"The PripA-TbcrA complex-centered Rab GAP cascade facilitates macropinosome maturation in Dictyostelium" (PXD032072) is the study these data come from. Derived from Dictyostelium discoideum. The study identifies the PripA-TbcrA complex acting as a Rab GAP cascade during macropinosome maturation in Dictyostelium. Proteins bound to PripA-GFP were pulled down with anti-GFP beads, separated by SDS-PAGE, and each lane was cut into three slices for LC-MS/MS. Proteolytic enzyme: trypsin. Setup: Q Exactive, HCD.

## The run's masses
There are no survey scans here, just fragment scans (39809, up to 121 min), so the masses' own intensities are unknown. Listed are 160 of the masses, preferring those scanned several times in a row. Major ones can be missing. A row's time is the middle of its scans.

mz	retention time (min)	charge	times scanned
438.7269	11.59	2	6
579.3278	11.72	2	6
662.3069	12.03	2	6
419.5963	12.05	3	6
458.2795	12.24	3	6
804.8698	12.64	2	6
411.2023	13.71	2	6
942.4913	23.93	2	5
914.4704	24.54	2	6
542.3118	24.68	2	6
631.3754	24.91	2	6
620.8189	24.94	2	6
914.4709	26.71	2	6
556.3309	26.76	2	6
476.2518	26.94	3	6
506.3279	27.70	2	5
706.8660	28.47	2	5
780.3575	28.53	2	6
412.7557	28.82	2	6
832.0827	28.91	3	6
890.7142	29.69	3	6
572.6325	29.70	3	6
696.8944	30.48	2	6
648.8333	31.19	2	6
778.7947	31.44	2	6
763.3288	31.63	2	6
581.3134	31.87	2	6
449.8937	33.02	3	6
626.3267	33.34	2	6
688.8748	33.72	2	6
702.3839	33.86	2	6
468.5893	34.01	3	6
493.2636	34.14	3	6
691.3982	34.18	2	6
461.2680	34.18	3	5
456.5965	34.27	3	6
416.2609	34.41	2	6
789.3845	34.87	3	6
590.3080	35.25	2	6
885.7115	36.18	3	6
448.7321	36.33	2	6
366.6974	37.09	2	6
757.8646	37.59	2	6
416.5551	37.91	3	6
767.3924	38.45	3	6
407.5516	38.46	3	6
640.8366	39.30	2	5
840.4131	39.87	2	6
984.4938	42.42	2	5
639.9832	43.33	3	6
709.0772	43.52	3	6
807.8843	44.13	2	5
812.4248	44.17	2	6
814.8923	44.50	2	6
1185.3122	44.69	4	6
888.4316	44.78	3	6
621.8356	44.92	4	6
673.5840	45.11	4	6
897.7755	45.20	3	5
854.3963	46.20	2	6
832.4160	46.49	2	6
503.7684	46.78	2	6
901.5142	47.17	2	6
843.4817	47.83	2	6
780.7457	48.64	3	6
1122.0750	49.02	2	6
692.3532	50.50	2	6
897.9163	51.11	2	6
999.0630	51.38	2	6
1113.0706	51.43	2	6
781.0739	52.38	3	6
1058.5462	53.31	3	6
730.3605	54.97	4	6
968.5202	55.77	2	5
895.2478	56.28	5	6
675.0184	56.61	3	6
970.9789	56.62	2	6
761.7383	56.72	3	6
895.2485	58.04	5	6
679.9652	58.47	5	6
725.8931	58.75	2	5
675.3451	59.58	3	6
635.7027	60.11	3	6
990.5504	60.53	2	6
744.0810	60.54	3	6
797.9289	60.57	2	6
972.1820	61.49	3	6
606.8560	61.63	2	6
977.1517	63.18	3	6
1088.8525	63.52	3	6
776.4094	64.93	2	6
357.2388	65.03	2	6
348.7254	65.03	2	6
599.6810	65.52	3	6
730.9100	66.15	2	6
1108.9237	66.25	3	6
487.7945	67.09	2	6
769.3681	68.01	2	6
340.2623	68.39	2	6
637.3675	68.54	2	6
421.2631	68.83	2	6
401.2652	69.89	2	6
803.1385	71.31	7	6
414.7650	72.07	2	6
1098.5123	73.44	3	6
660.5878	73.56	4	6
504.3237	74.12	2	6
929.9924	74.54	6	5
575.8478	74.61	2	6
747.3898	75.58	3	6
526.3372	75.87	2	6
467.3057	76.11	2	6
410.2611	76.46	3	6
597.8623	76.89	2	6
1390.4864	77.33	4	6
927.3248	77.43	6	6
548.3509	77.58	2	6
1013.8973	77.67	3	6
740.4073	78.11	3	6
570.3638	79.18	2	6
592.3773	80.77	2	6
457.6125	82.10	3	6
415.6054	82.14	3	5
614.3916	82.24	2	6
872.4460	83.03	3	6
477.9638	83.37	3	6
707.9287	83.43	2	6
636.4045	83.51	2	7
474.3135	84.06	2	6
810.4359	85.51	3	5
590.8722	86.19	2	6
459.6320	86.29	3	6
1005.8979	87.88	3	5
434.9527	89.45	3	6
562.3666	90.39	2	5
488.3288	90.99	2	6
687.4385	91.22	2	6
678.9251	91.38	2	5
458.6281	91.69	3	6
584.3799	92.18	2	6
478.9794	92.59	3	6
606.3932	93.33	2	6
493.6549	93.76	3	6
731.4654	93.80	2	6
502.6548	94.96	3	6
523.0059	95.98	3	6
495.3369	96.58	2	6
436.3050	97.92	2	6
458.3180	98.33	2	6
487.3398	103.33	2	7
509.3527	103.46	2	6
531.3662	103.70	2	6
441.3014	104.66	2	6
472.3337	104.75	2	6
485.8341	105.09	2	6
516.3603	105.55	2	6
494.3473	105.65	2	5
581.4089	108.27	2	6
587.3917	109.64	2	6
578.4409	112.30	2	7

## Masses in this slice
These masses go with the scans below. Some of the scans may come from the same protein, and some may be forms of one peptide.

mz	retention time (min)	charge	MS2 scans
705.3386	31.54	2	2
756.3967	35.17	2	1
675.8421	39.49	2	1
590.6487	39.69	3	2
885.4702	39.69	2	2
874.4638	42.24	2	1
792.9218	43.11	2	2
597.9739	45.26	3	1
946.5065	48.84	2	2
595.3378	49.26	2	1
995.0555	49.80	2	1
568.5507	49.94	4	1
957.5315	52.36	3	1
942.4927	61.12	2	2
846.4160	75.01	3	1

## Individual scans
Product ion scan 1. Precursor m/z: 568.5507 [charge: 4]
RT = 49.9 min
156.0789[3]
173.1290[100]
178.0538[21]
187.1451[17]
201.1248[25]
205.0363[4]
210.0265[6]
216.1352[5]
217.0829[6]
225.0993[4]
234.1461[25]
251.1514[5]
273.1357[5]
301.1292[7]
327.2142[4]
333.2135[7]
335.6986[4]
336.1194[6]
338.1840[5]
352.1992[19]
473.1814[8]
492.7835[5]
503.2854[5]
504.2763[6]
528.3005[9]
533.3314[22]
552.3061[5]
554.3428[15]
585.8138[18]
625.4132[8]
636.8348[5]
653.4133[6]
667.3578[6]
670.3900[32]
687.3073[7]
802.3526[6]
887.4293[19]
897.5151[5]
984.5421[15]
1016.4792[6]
Best hit: SLTLHYGDLTDASNLHSIVSK
Estimated confidence: confident, 99%
Source protein: GDP-mannose 4,6 dehydratase (gmd, Q1ZXF7)
Peak assignments:
y(2) +SK 234.1461
y(3) +V 333.2135
y(5) +SI 533.3314
y(6) +H 670.3900
y(6)^2 335.6986
y(8) +NL 897.5151
y(9) +S 984.5421
y(9)^2 492.7835
y(10)^2 +A 528.3005
y(11)^2 +D 585.8138
b(2) +SL 201.1248
b(5) +TLH 552.3061
b(8) +YGD 887.4293
y(2)-18 216.1352
a(2) 173.1290
int(TD) 217.0829
int(HS) 225.0993
int(LH) 251.1514
int(HY-28) 273.1357
int(HY) 301.1292
int(YGD) 336.1194
int(LHS) 338.1840
int(TLH) 352.1992
int(HYGD) 473.1814

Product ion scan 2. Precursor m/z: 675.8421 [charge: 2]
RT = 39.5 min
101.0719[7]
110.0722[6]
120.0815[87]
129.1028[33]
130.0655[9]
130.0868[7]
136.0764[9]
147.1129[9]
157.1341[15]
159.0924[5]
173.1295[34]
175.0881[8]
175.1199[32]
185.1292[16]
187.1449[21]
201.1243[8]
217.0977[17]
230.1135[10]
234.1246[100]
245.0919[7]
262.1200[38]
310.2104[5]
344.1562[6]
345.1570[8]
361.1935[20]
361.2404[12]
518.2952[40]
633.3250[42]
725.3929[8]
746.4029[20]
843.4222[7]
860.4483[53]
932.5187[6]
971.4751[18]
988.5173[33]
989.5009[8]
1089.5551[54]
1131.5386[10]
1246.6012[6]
Best hit: NFTQNIDTLER
Estimated confidence: confident, 99%
Source protein: NAD-dependent deacetylase sir2A (sir2A, Q54QE6)
Peak assignments:
y(1) +R 175.1199
y(4) +TLE 518.2952
y(5) +D 633.3250
y(6) +I 746.4029
y(7) +N 860.4483
y(8) +Q 988.5173
y(9) +T 1089.5551
b(2) +NF 262.1200
y(7)-17 843.4222
y(8)-17 971.4751
b(2)-17 245.0919
b(3)-18 345.1570
a(2) 234.1246
int(TQ) 230.1135
int(TQN) 344.1562
immonium Q 101.0719
immonium F 120.0815

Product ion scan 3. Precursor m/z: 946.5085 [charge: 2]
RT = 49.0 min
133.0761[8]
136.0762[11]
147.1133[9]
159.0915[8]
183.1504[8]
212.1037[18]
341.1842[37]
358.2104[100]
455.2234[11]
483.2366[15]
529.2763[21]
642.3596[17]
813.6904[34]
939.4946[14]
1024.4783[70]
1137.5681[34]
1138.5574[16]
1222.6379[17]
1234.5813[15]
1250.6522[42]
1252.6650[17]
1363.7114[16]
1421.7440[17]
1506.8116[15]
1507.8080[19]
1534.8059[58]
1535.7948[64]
Best hit: YYRPTEVDLLLGNPNK
Estimated confidence: fairly confident, 90%
Source protein: GDP-mannose 4,6 dehydratase (gmd, Q1ZXF7)
Peak assignments:
y(1) +K 147.1133
y(3) +PN 358.2104
y(5) +GN 529.2763
y(6) +L 642.3596
b(3) +YYR 483.2366
b(8) 1024.4783
b(9) +L 1137.5681
b(10) +L 1250.6522
b(13) +LGN 1534.8059
y(3)-17 341.1842
y(4)-17 455.2234
a(13) 1506.8116
int(NP) 212.1037
immonium Y 136.0762
a(13) M+1 1507.8080

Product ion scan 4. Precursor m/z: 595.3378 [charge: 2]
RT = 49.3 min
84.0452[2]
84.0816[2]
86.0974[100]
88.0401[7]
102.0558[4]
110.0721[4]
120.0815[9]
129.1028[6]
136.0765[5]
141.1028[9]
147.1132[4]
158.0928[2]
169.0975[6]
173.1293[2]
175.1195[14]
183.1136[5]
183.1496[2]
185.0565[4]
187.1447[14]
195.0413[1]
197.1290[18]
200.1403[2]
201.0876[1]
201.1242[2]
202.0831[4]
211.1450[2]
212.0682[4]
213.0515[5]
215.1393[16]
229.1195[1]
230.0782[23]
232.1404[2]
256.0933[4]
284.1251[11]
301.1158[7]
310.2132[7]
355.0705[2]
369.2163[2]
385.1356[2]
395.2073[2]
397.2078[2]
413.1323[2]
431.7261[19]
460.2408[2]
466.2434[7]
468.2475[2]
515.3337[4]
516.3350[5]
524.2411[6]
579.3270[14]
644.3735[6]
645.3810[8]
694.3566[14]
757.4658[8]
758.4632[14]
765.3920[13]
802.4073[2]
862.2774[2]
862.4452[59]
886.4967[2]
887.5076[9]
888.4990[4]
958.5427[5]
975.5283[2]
Best hit: LTIPADLAYGR
Estimated confidence: confident, 99%
Source protein: FK506-binding protein 4 (fkbp4, Q54NB6)
Peak assignments:
y(1) +R 175.1195
y(2) +G 232.1404
y(3) +Y 395.2073
y(4) +A 466.2434
y(5) +L 579.3270
y(6) +D 694.3566
y(7) +A 765.3920
y(8) +P 862.4452
y(8)^2 431.7261
y(9) +I 975.5283
b(2) +LT 215.1393
y(1)-17 158.0928
b(2)-18 197.1290
b(3)-18 310.2132
a(2) 187.1447
int(PA-28) 141.1028
int(PA) 169.0975
int(IP-28) 183.1496
int(DL-28) 201.1242
int(IP) 211.1450
int(DL) 229.1195
int(PAD) 284.1251
int(IPAD) 397.2078
int(PADLA) 468.2475
immonium L/I 86.0974
immonium D 88.0401
immonium Y 136.0765

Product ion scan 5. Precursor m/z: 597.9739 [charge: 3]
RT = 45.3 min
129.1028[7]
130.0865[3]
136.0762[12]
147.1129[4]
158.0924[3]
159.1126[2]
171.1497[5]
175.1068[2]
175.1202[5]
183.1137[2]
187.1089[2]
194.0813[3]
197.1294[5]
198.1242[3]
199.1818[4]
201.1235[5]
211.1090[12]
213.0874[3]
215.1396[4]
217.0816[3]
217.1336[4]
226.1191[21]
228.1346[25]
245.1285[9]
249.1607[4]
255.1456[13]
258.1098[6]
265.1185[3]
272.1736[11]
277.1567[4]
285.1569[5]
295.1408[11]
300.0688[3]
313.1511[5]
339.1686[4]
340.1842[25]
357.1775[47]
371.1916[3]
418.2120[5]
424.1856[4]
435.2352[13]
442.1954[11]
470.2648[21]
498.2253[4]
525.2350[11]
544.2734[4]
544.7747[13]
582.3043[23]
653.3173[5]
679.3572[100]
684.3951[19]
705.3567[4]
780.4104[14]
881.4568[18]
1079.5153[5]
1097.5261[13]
Best hit: VQEIPQSETTPFYPR
Estimated confidence: confident, 99%
Source protein: GDP-mannose 4,6 dehydratase (gmd, Q1ZXF7)
Peak assignments:
y(1) +R 175.1202
y(2) +P 272.1736
y(3) +Y 435.2352
y(4) +F 582.3043
y(5) +P 679.3572
y(5)^2 340.1842
y(6) +T 780.4104
y(7) +T 881.4568
y(9) +SE 1097.5261
b(2) +VQ 228.1346
b(3) +E 357.1775
b(4) +I 470.2648
y(1)-17 158.0924
y(2)-17 255.1456
y(3)-17 418.2120
y(9)-18 1079.5153
y(11)-17^2 653.3173
b(2)-17 211.1090
b(3)-18 339.1686
int(PQ-28) 198.1242
int(SE) 217.0816
int(PF-28) 217.1336
int(PQ) 226.1191
int(PF) 245.1285
int(QE) 258.1098
int(PQS-18) 295.1408
int(PQS) 313.1511
int(QEI) 371.1916
int(PQSE) 442.1954
immonium Y 136.0762

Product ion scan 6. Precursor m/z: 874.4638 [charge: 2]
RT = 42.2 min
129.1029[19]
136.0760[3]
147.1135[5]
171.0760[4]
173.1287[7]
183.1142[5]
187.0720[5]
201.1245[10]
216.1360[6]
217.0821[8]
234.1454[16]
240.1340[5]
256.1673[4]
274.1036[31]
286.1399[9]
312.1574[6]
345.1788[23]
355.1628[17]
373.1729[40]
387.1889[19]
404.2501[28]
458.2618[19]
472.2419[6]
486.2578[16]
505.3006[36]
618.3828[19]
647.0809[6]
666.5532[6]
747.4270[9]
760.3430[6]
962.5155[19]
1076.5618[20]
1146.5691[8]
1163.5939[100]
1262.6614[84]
Best hit: ISEGVVSNSQELTGLSK
Estimated confidence: confident, 99%
Source protein: V-type proton ATPase subunit D (atp6v1d, Q86A77)
Peak assignments:
y(1) +K 147.1135
y(2) +S 234.1454
y(4) +GL 404.2501
y(5) +T 505.3006
y(6) +L 618.3828
y(7) +E 747.4270
y(9) +SQ 962.5155
y(10) +N 1076.5618
y(11) +S 1163.5939
y(12) +V 1262.6614
b(2) +IS 201.1245
b(4) +EG 387.1889
b(5) +V 486.2578
y(1)-18 129.1029
y(2)-18 216.1360
y(11)-17 1146.5691
b(2)-18 183.1142
b(3)-18 312.1574
a(2) 173.1287
a(5) 458.2618
int(EG) 187.0720
int(SE) 217.0821
int(GVV) 256.1673
int(SEG) 274.1036
int(EGV) 286.1399
int(SEGV) 373.1729
int(QELT) 472.2419

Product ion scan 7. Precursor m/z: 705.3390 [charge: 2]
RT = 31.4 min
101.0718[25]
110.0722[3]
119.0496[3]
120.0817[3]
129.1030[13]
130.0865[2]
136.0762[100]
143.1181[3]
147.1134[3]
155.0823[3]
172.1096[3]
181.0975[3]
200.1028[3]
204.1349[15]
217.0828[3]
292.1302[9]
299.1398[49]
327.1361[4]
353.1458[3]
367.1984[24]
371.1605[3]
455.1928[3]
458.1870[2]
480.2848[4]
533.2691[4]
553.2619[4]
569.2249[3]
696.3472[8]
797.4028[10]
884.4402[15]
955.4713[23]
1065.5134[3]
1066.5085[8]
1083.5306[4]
Best hit: YYQASTSELYGK
Estimated confidence: confident, 99%
Source protein: GDP-mannose 4,6 dehydratase (gmd, Q1ZXF7)
Peak assignments:
y(1) +K 147.1134
y(2) +G 204.1349
y(3) +Y 367.1984
y(4) +L 480.2848
y(6) +SE 696.3472
y(7) +T 797.4028
y(8) +S 884.4402
y(9) +A 955.4713
y(10) +Q 1083.5306
b(2) +YY 327.1361
b(3) +Q 455.1928
y(1)-18 129.1030
y(1)-17 130.0865
y(10)-18 1065.5134
y(10)-17 1066.5085
y(10)-18^2 533.2691
a(2) 299.1398
int(QA-28) 172.1096
int(QA) 200.1028
int(SE) 217.0828
int(YQ) 292.1302
immonium Q 101.0718
immonium Y 136.0762

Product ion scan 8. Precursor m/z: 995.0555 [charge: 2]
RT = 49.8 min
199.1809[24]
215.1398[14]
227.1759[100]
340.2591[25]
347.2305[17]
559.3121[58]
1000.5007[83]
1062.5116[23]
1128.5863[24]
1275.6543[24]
Best hit: LLLLSSSFKPSEQPDSIK
Estimated confidence: fairly confident, 90%
Source protein: VWFA domain-containing protein (DDB_G0269482, Q55DY0)
Peak assignments:
y(3) +SIK 347.2305
y(5) +PD 559.3121
y(9) 1000.5007
y(10) +K 1128.5863
y(11) +F 1275.6543
b(2) +LL 227.1759
b(3) +L 340.2591
a(2) 199.1809

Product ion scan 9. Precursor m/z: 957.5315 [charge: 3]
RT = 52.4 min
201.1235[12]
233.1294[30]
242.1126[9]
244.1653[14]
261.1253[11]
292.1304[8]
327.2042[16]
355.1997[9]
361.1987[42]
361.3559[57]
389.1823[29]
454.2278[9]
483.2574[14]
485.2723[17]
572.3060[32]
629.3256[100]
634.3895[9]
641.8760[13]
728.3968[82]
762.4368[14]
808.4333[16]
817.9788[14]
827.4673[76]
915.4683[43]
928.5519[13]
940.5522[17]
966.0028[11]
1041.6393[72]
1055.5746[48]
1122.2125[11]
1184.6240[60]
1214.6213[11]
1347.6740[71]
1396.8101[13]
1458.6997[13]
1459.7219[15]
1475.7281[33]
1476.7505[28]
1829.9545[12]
Best hit: KKPTSSVVTLPSGLQYEDLVVGSGPSPK
Estimated confidence: confident, 99%
Source protein: FK506-binding protein 4 (fkbp4, Q54NB6)
Peak assignments:
y(2) +PK 244.1653
y(5) +GPS 485.2723
y(6) +S 572.3060
y(7) +G 629.3256
y(8) +V 728.3968
y(9) +V 827.4673
y(10) +L 940.5522
y(11) +D 1055.5746
y(12) +E 1184.6240
y(13) +Y 1347.6740
y(14) +Q 1475.7281
y(18) 1829.9545
y(18)^2 915.4683
b(9) 928.5519
b(10) +L 1041.6393
b(13)^2 +PSG 641.8760
b(15)^2 +LQ 762.4368
b(18)^2 +YED 966.0028
y(14)-17 1458.6997
int(VT) 201.1235
int(PSG) 242.1126
int(QY) 292.1304
int(KPT) 327.2042
int(LPSG) 355.1997
int(PSGLQ) 483.2574

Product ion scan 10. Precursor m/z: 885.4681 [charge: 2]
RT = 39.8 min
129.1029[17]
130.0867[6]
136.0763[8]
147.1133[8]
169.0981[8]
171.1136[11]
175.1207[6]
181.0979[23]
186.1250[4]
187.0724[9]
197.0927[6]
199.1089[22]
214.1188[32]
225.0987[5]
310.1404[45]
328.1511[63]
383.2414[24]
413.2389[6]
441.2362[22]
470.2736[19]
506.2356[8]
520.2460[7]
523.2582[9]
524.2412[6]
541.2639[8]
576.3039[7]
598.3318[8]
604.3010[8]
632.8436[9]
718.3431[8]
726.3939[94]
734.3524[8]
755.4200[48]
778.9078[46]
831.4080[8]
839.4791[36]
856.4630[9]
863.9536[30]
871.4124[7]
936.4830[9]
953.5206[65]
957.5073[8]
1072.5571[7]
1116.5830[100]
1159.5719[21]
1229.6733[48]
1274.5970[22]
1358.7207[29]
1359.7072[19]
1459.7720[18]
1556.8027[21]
Best hit: VNPTEIYNLGAQSHVK
Estimated confidence: confident, 99%
Source protein: GDP-mannose 4,6 dehydratase (gmd, Q1ZXF7)
Peak assignments:
y(1) +K 147.1133
y(3) +HV 383.2414
y(4) +S 470.2736
y(5) +Q 598.3318
y(7) +GA 726.3939
y(8) +L 839.4791
y(9) +N 953.5206
y(10) +Y 1116.5830
y(11) +I 1229.6733
y(12) +E 1358.7207
y(13) +T 1459.7720
y(14) +P 1556.8027
y(14)^2 778.9078
b(2) +VN 214.1188
b(5) +PTE 541.2639
y(1)-18 129.1029
y(1)-17 130.0867
y(9)-17 936.4830
b(2)-17 197.0927
b(5)-18 523.2582
b(5)-17 524.2412
a(2) 186.1250
int(LG) 171.1136
int(PT-18) 181.0979
int(PT) 199.1089
int(SH) 225.0987
int(PTE-18) 310.1404
int(PTE) 328.1511
int(PTEI) 441.2362
int(EIYN) 520.2460
int(PTEIY) 604.3010
int(PTEIYN) 718.3431
immonium Y 136.0763

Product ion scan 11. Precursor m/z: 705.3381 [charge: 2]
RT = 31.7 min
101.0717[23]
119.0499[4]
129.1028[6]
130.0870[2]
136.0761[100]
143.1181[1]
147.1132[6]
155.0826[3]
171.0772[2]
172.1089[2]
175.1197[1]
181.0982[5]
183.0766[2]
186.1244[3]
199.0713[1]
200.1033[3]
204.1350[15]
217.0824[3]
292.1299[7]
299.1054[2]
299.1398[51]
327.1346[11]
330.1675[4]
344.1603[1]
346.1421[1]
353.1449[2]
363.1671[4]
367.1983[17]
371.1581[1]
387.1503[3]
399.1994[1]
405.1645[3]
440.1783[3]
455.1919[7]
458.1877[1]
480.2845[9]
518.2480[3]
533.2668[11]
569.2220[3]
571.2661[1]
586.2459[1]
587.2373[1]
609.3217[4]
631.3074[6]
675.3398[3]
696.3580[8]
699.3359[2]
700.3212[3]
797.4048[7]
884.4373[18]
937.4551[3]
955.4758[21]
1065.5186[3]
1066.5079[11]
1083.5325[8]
Same precursor as scan 7 and at about the same time. The peaks in common include that scan's y(2), y(3), y(4), y(6), y(7), y(8), y(9) and y(10).
Best hit: YYQASTSELYGK
Estimated confidence: confident, 99%
Source protein: GDP-mannose 4,6 dehydratase (gmd, Q1ZXF7)
Peak assignments:
y(1) +K 147.1132
y(2) +G 204.1350
y(3) +Y 367.1983
y(4) +L 480.2845
y(5) +E 609.3217
y(6) +S 696.3580
y(7) +T 797.4048
y(8) +S 884.4373
y(9) +A 955.4758
y(10) +Q 1083.5325
b(2) +YY 327.1346
b(3) +Q 455.1919
y(1)-18 129.1028
y(1)-17 130.0870
y(2)-18 186.1244
y(10)-18 1065.5186
y(10)-17 1066.5079
y(10)-18^2 533.2668
a(2) 299.1398
int(QA-28) 172.1089
int(SE-18) 199.0713
int(QA) 200.1033
int(SE) 217.0824
int(YQ) 292.1299
int(SEL) 330.1675
int(YQA) 363.1671
int(STSE) 405.1645
immonium Q 101.0717
immonium Y 136.0761

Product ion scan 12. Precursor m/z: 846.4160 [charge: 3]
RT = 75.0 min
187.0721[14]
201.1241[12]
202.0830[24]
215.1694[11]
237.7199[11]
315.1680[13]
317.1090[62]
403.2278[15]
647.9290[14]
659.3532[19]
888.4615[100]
Best hit: SNDLSDEFNSLVNTITQQQQQK
Estimated confidence: tentative, 60%
Source protein: Uncharacterized protein (DDB_G0278003, Q54YY7), if the peptide is right
Peak assignments:
y(3) +QQK 403.2278
y(5) +QQ 659.3532
y(7) +TQ 888.4615
b(2) +SN 202.0830
b(3) +D 317.1090
int(LS) 201.1241
int(NSL) 315.1680

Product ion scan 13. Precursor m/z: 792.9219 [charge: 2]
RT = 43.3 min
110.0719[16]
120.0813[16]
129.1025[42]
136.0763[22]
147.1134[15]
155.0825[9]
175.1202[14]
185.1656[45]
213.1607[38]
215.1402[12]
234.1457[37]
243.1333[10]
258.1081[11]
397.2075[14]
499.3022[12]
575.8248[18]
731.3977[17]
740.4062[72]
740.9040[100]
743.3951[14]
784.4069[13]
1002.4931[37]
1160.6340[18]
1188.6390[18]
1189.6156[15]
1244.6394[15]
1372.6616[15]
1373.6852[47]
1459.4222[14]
Best hit: VLENKEKYSPYSK
Estimated confidence: fairly confident, 90%
Source protein: Putative neugrin-like protein DDB_G0288135 (DDB_G0288135, P0C8Z6)
Peak assignments:
y(1) +K 147.1134
y(2) +S 234.1457
y(3) +Y 397.2075
y(11) 1372.6616
y(12)^2 +L 743.3951
b(2) +VL 213.1607
b(10) 1188.6390
y(1)-18 129.1025
a(2) 185.1656
a(10) 1160.6340
prec-17^2 784.4069
immonium Y 136.0763

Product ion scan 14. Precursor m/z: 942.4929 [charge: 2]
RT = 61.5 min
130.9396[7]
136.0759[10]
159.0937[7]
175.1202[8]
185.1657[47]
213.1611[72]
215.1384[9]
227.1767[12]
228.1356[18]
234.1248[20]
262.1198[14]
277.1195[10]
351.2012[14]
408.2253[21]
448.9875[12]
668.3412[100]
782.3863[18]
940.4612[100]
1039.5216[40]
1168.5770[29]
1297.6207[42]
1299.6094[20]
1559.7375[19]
Best hit: VLINFEEVGTNPYGGFK
Estimated confidence: confident, 99%
Source protein: NAD-dependent deacetylase sir2A (sir2A, Q54QE6)
Peak assignments:
y(3) +GFK 351.2012
y(4) +G 408.2253
y(6) +PY 668.3412
y(7) +N 782.3863
y(9) +GT 940.4612
y(10) +V 1039.5216
y(11) +E 1168.5770
y(12) +E 1297.6207
b(2) +VL 213.1611
a(2) 185.1657
int(LI) 227.1767
int(IN) 228.1356
int(NF-28) 234.1248
int(NF) 262.1198
int(FE) 277.1195
immonium Y 136.0759

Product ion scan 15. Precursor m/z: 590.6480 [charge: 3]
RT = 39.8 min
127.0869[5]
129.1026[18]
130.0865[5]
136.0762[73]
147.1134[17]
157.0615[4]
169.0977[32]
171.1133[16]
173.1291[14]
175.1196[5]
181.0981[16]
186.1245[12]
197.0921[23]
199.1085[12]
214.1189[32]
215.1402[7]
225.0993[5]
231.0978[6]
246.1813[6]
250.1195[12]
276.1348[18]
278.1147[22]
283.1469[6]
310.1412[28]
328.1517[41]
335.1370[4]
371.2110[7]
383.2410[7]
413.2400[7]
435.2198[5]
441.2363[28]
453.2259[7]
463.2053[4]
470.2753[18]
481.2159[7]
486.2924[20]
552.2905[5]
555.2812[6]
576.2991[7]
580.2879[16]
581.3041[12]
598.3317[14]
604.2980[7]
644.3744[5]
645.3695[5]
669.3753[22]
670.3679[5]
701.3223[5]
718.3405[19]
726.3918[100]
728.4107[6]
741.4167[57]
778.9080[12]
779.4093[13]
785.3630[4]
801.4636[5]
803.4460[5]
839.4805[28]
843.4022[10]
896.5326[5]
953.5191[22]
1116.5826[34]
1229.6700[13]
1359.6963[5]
Same neutral mass as scan 10, in a different charge state and at about the same time. The peaks in common include that scan's y(4), y(5), y(7), y(8), y(9), y(10), y(11) and y(14)^2.
Best hit: VNPTEIYNLGAQSHVK
Estimated confidence: confident, 99%
Source protein: GDP-mannose 4,6 dehydratase (gmd, Q1ZXF7)
Peak assignments:
y(1) +K 147.1134
y(2) +V 246.1813
y(3) +H 383.2410
y(4) +S 470.2753
y(5) +Q 598.3317
y(6) +A 669.3753
y(7) +G 726.3918
y(8) +L 839.4805
y(9) +N 953.5191
y(10) +Y 1116.5826
y(11) +I 1229.6700
y(14)^2 +PTE 778.9080
b(2) +VN 214.1189
y(1)-18 129.1026
y(1)-17 130.0865
y(5)-17 581.3041
b(2)-17 197.0921
a(2) 186.1245
int(LG) 171.1133
int(PT-18) 181.0981
int(PT) 199.1085
int(SH) 225.0993
int(TE) 231.0978
int(YN-28) 250.1195
int(YN) 278.1147
int(PTE-18) 310.1412
int(PTE) 328.1517
int(PTEI) 441.2363
int(PTEIY) 604.2980
int(PTEIYN) 718.3405
immonium Y 136.0762
y(14)^2 M+1 779.4093

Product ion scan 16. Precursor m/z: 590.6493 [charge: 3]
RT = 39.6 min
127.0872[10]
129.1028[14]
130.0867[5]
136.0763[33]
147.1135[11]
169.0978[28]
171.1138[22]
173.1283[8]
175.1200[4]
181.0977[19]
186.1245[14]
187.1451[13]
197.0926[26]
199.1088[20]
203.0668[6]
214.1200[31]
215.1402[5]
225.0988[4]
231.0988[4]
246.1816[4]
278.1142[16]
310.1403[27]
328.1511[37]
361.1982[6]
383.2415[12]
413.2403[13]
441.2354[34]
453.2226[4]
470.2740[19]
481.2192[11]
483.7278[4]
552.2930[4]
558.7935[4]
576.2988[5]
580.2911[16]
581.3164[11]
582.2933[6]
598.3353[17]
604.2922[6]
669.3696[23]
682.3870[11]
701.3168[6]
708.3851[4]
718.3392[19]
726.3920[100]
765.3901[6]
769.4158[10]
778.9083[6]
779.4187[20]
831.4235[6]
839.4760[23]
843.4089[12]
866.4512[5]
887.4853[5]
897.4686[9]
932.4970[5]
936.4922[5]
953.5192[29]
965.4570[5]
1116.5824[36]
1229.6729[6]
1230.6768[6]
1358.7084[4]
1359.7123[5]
Same precursor as scan 15 and at about the same time. Recurring here: that scan's y(5), y(6), y(7), y(8), y(9), y(10), y(11) and y(14)^2.
Best hit: VNPTEIYNLGAQSHVK
Estimated confidence: confident, 99%
Source protein: GDP-mannose 4,6 dehydratase (gmd, Q1ZXF7)
Peak assignments:
y(1) +K 147.1135
y(2) +V 246.1816
y(3) +H 383.2415
y(4) +S 470.2740
y(5) +Q 598.3353
y(6) +A 669.3696
y(7) +G 726.3920
y(8) +L 839.4760
y(9) +N 953.5192
y(10) +Y 1116.5824
y(10)^2 558.7935
y(11) +I 1229.6729
y(12) +E 1358.7084
y(14)^2 +PT 778.9083
b(2) +VN 214.1200
y(1)-18 129.1028
y(1)-17 130.0867
y(7)-18 708.3851
y(9)-17 936.4922
b(2)-17 197.0926
a(2) 186.1245
int(LG) 171.1138
int(PT-18) 181.0977
int(PT) 199.1088
int(SH) 225.0988
int(TE) 231.0988
int(YN) 278.1142
int(PTE-18) 310.1403
int(PTE) 328.1511
int(PTEI) 441.2354
int(PTEIYN) 718.3392
immonium Y 136.0763
y(11) M+1 1230.6768
y(12) M+1 1359.7123

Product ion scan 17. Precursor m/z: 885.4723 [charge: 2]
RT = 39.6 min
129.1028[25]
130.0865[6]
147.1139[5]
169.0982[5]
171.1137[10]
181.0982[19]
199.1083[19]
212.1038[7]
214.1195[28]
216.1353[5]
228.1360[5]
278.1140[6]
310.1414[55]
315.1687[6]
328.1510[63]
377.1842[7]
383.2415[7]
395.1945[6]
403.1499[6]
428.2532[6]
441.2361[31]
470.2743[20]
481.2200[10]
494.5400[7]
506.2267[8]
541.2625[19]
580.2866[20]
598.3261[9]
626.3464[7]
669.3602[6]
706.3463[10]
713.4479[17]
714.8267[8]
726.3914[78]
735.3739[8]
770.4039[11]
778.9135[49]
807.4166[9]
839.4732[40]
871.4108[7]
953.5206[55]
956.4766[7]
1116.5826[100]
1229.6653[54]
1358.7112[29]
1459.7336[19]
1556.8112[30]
Same neutral mass as scan 16, at another charge and at about the same time. Shared peaks include scan 16's y(5), y(7), y(8), y(9), y(10), y(11), y(12) and y(14)^2.
Best hit: VNPTEIYNLGAQSHVK
Estimated confidence: confident, 99%
Source protein: GDP-mannose 4,6 dehydratase (gmd, Q1ZXF7)
Peak assignments:
y(1) +K 147.1139
y(3) +HV 383.2415
y(4) +S 470.2743
y(5) +Q 598.3261
y(7) +GA 726.3914
y(8) +L 839.4732
y(9) +N 953.5206
y(10) +Y 1116.5826
y(11) +I 1229.6653
y(12) +E 1358.7112
y(14) +PT 1556.8112
y(14)^2 778.9135
b(2) +VN 214.1195
b(5) +PTE 541.2625
y(1)-18 129.1028
y(1)-17 130.0865
y(14)-17^2 770.4039
b(4)-17 395.1945
int(LG) 171.1137
int(PT-18) 181.0982
int(PT) 199.1083
int(NP) 212.1038
int(NL) 228.1360
int(YN) 278.1140
int(PTE-18) 310.1414
int(PTE) 328.1510
int(PTEI) 441.2361

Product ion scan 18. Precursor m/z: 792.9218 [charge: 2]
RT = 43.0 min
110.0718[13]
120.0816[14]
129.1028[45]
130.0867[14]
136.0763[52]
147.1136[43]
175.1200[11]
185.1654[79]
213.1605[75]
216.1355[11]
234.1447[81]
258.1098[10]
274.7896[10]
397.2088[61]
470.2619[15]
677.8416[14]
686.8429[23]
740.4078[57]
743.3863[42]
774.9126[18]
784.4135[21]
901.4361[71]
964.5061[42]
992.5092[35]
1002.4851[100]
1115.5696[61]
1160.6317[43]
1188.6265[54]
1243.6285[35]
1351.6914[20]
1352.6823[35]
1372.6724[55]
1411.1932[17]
The same precursor as scan 13 and at about the same time. Recurring here: scan 13's b(2), b(10), y(1), y(2), y(3), y(11) and y(12)^2.
Best hit: VLENKEKYSPYSK
Estimated confidence: confident, 99%
Source protein: Putative neugrin-like protein DDB_G0288135 (DDB_G0288135, P0C8Z6)
Peak assignments:
y(1) +K 147.1136
y(2) +S 234.1447
y(3) +Y 397.2088
y(10) 1243.6285
y(11) +E 1372.6724
y(11)^2 686.8429
y(12)^2 +L 743.3863
b(2) +VL 213.1605
b(10) 1188.6265
b(11) +Y 1351.6914
y(1)-18 129.1028
y(1)-17 130.0867
y(2)-18 216.1355
y(11)-18^2 677.8416
a(2) 185.1654
a(10) 1160.6317
prec-17^2 784.4135
immonium Y 136.0763

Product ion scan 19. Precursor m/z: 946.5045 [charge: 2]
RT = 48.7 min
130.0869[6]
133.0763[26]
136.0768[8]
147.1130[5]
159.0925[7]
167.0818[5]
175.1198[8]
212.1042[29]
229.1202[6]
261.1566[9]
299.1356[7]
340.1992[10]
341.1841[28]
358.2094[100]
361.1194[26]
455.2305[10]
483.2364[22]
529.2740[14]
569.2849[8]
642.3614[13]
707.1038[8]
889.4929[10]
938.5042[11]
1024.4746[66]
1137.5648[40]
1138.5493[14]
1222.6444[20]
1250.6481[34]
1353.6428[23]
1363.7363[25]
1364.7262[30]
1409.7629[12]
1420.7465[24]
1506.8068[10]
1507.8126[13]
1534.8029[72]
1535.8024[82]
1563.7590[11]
Same precursor as scan 3 and at about the same time. Shared peaks include that scan's b(8), b(9), b(10), b(13), y(1), y(3), y(5) and y(6).
Best hit: YYRPTEVDLLLGNPNK
Estimated confidence: confident, 99%
Source protein: GDP-mannose 4,6 dehydratase (gmd, Q1ZXF7)
Peak assignments:
y(1) +K 147.1130
y(2) +N 261.1566
y(3) +P 358.2094
y(5) +GN 529.2740
y(6) +L 642.3614
y(13) 1409.7629
b(3) +YYR 483.2364
b(8) 1024.4746
b(9) +L 1137.5648
b(9)^2 569.2849
b(10) +L 1250.6481
b(11) +L 1363.7363
b(12) +G 1420.7465
b(13) +N 1534.8029
y(1)-17 130.0869
y(3)-18 340.1992
y(3)-17 341.1841
y(4)-17 455.2305
a(2) 299.1356
a(10) 1222.6444
a(13) 1506.8068
int(NP) 212.1042
int(EV) 229.1202
immonium Y 136.0768
a(13) M+1 1507.8126
b(13) M+1 1535.8024

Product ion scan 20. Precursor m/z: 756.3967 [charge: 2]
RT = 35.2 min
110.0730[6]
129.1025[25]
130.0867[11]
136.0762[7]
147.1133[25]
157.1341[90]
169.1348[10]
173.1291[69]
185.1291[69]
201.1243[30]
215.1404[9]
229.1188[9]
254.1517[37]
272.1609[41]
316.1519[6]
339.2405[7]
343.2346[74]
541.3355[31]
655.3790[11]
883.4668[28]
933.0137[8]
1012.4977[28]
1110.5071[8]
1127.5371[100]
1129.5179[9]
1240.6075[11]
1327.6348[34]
Best hit: ALSIDENNNPTPVK
Estimated confidence: confident, 99%
Source protein: VWFA domain-containing protein (DDB_G0269482, Q55DY0)
Peak assignments:
y(1) +K 147.1133
y(3) +PV 343.2346
y(5) +PT 541.3355
y(6) +N 655.3790
y(8) +NN 883.4668
y(9) +E 1012.4977
y(10) +D 1127.5371
y(11) +I 1240.6075
b(2) +AL 185.1291
b(3) +S 272.1609
y(1)-18 129.1025
y(1)-17 130.0867
y(10)-17 1110.5071
b(3)-18 254.1517
a(2) 157.1341
int(LS-28) 173.1291
int(LS) 201.1243
int(ID) 229.1188
int(SID) 316.1519

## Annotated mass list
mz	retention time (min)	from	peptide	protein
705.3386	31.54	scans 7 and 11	YYQASTSELYGK	gmd
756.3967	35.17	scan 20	ALSIDENNNPTPVK	VWFA domain-containing protein (Q55DY0)
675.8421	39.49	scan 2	NFTQNIDTLER	sir2A
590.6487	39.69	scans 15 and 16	VNPTEIYNLGAQSHVK	gmd
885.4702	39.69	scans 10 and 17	VNPTEIYNLGAQSHVK	gmd
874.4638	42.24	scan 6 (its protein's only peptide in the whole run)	ISEGVVSNSQELTGLSK	atp6v1d (rests on one peptide)
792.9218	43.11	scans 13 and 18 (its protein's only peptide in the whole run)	VLENKEKYSPYSK	DDB_G0288135 (rests on one peptide)
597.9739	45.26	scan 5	VQEIPQSETTPFYPR	gmd
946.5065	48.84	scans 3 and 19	YYRPTEVDLLLGNPNK	gmd
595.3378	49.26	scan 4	LTIPADLAYGR	fkbp4
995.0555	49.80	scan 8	LLLLSSSFKPSEQPDSIK	VWFA domain-containing protein (Q55DY0)
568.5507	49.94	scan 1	SLTLHYGDLTDASNLHSIVSK	gmd
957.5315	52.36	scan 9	KKPTSSVVTLPSGLQYEDLVVGSGPSPK	fkbp4
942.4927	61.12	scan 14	VLINFEEVGTNPYGGFK	sir2A
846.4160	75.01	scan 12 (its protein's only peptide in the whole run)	SNDLSDEFNSLVNTITQQQQQK (uncertain)	Uncharacterized protein (Q54YY7), if the peptide is right (rests on one peptide)

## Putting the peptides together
- Scans 1, 3, 5, 7, 10, 11, 15, 16, 17 and 19: 5 peptides of GDP-mannose 4,6 dehydratase (gmd, Q1ZXF7). These scans cover residues 62-98, 133-159 and 306-321 of its 356 residues.
- Scans 2 and 14: 2 peptides of NAD-dependent deacetylase sir2A (sir2A, Q54QE6). These scans cover residues 338-348 and 457-473 of its 512 residues.
- Scans 4 and 9: 2 peptides of FK506-binding protein 4 (fkbp4, Q54NB6). These scans cover residues 248-275 and 330-340 of its 364 residues.
- Scans 8 and 20: 2 peptides of VWFA domain-containing protein (DDB_G0269482, Q55DY0). These scans cover residues 580-593 and 710-727 of its 736 residues.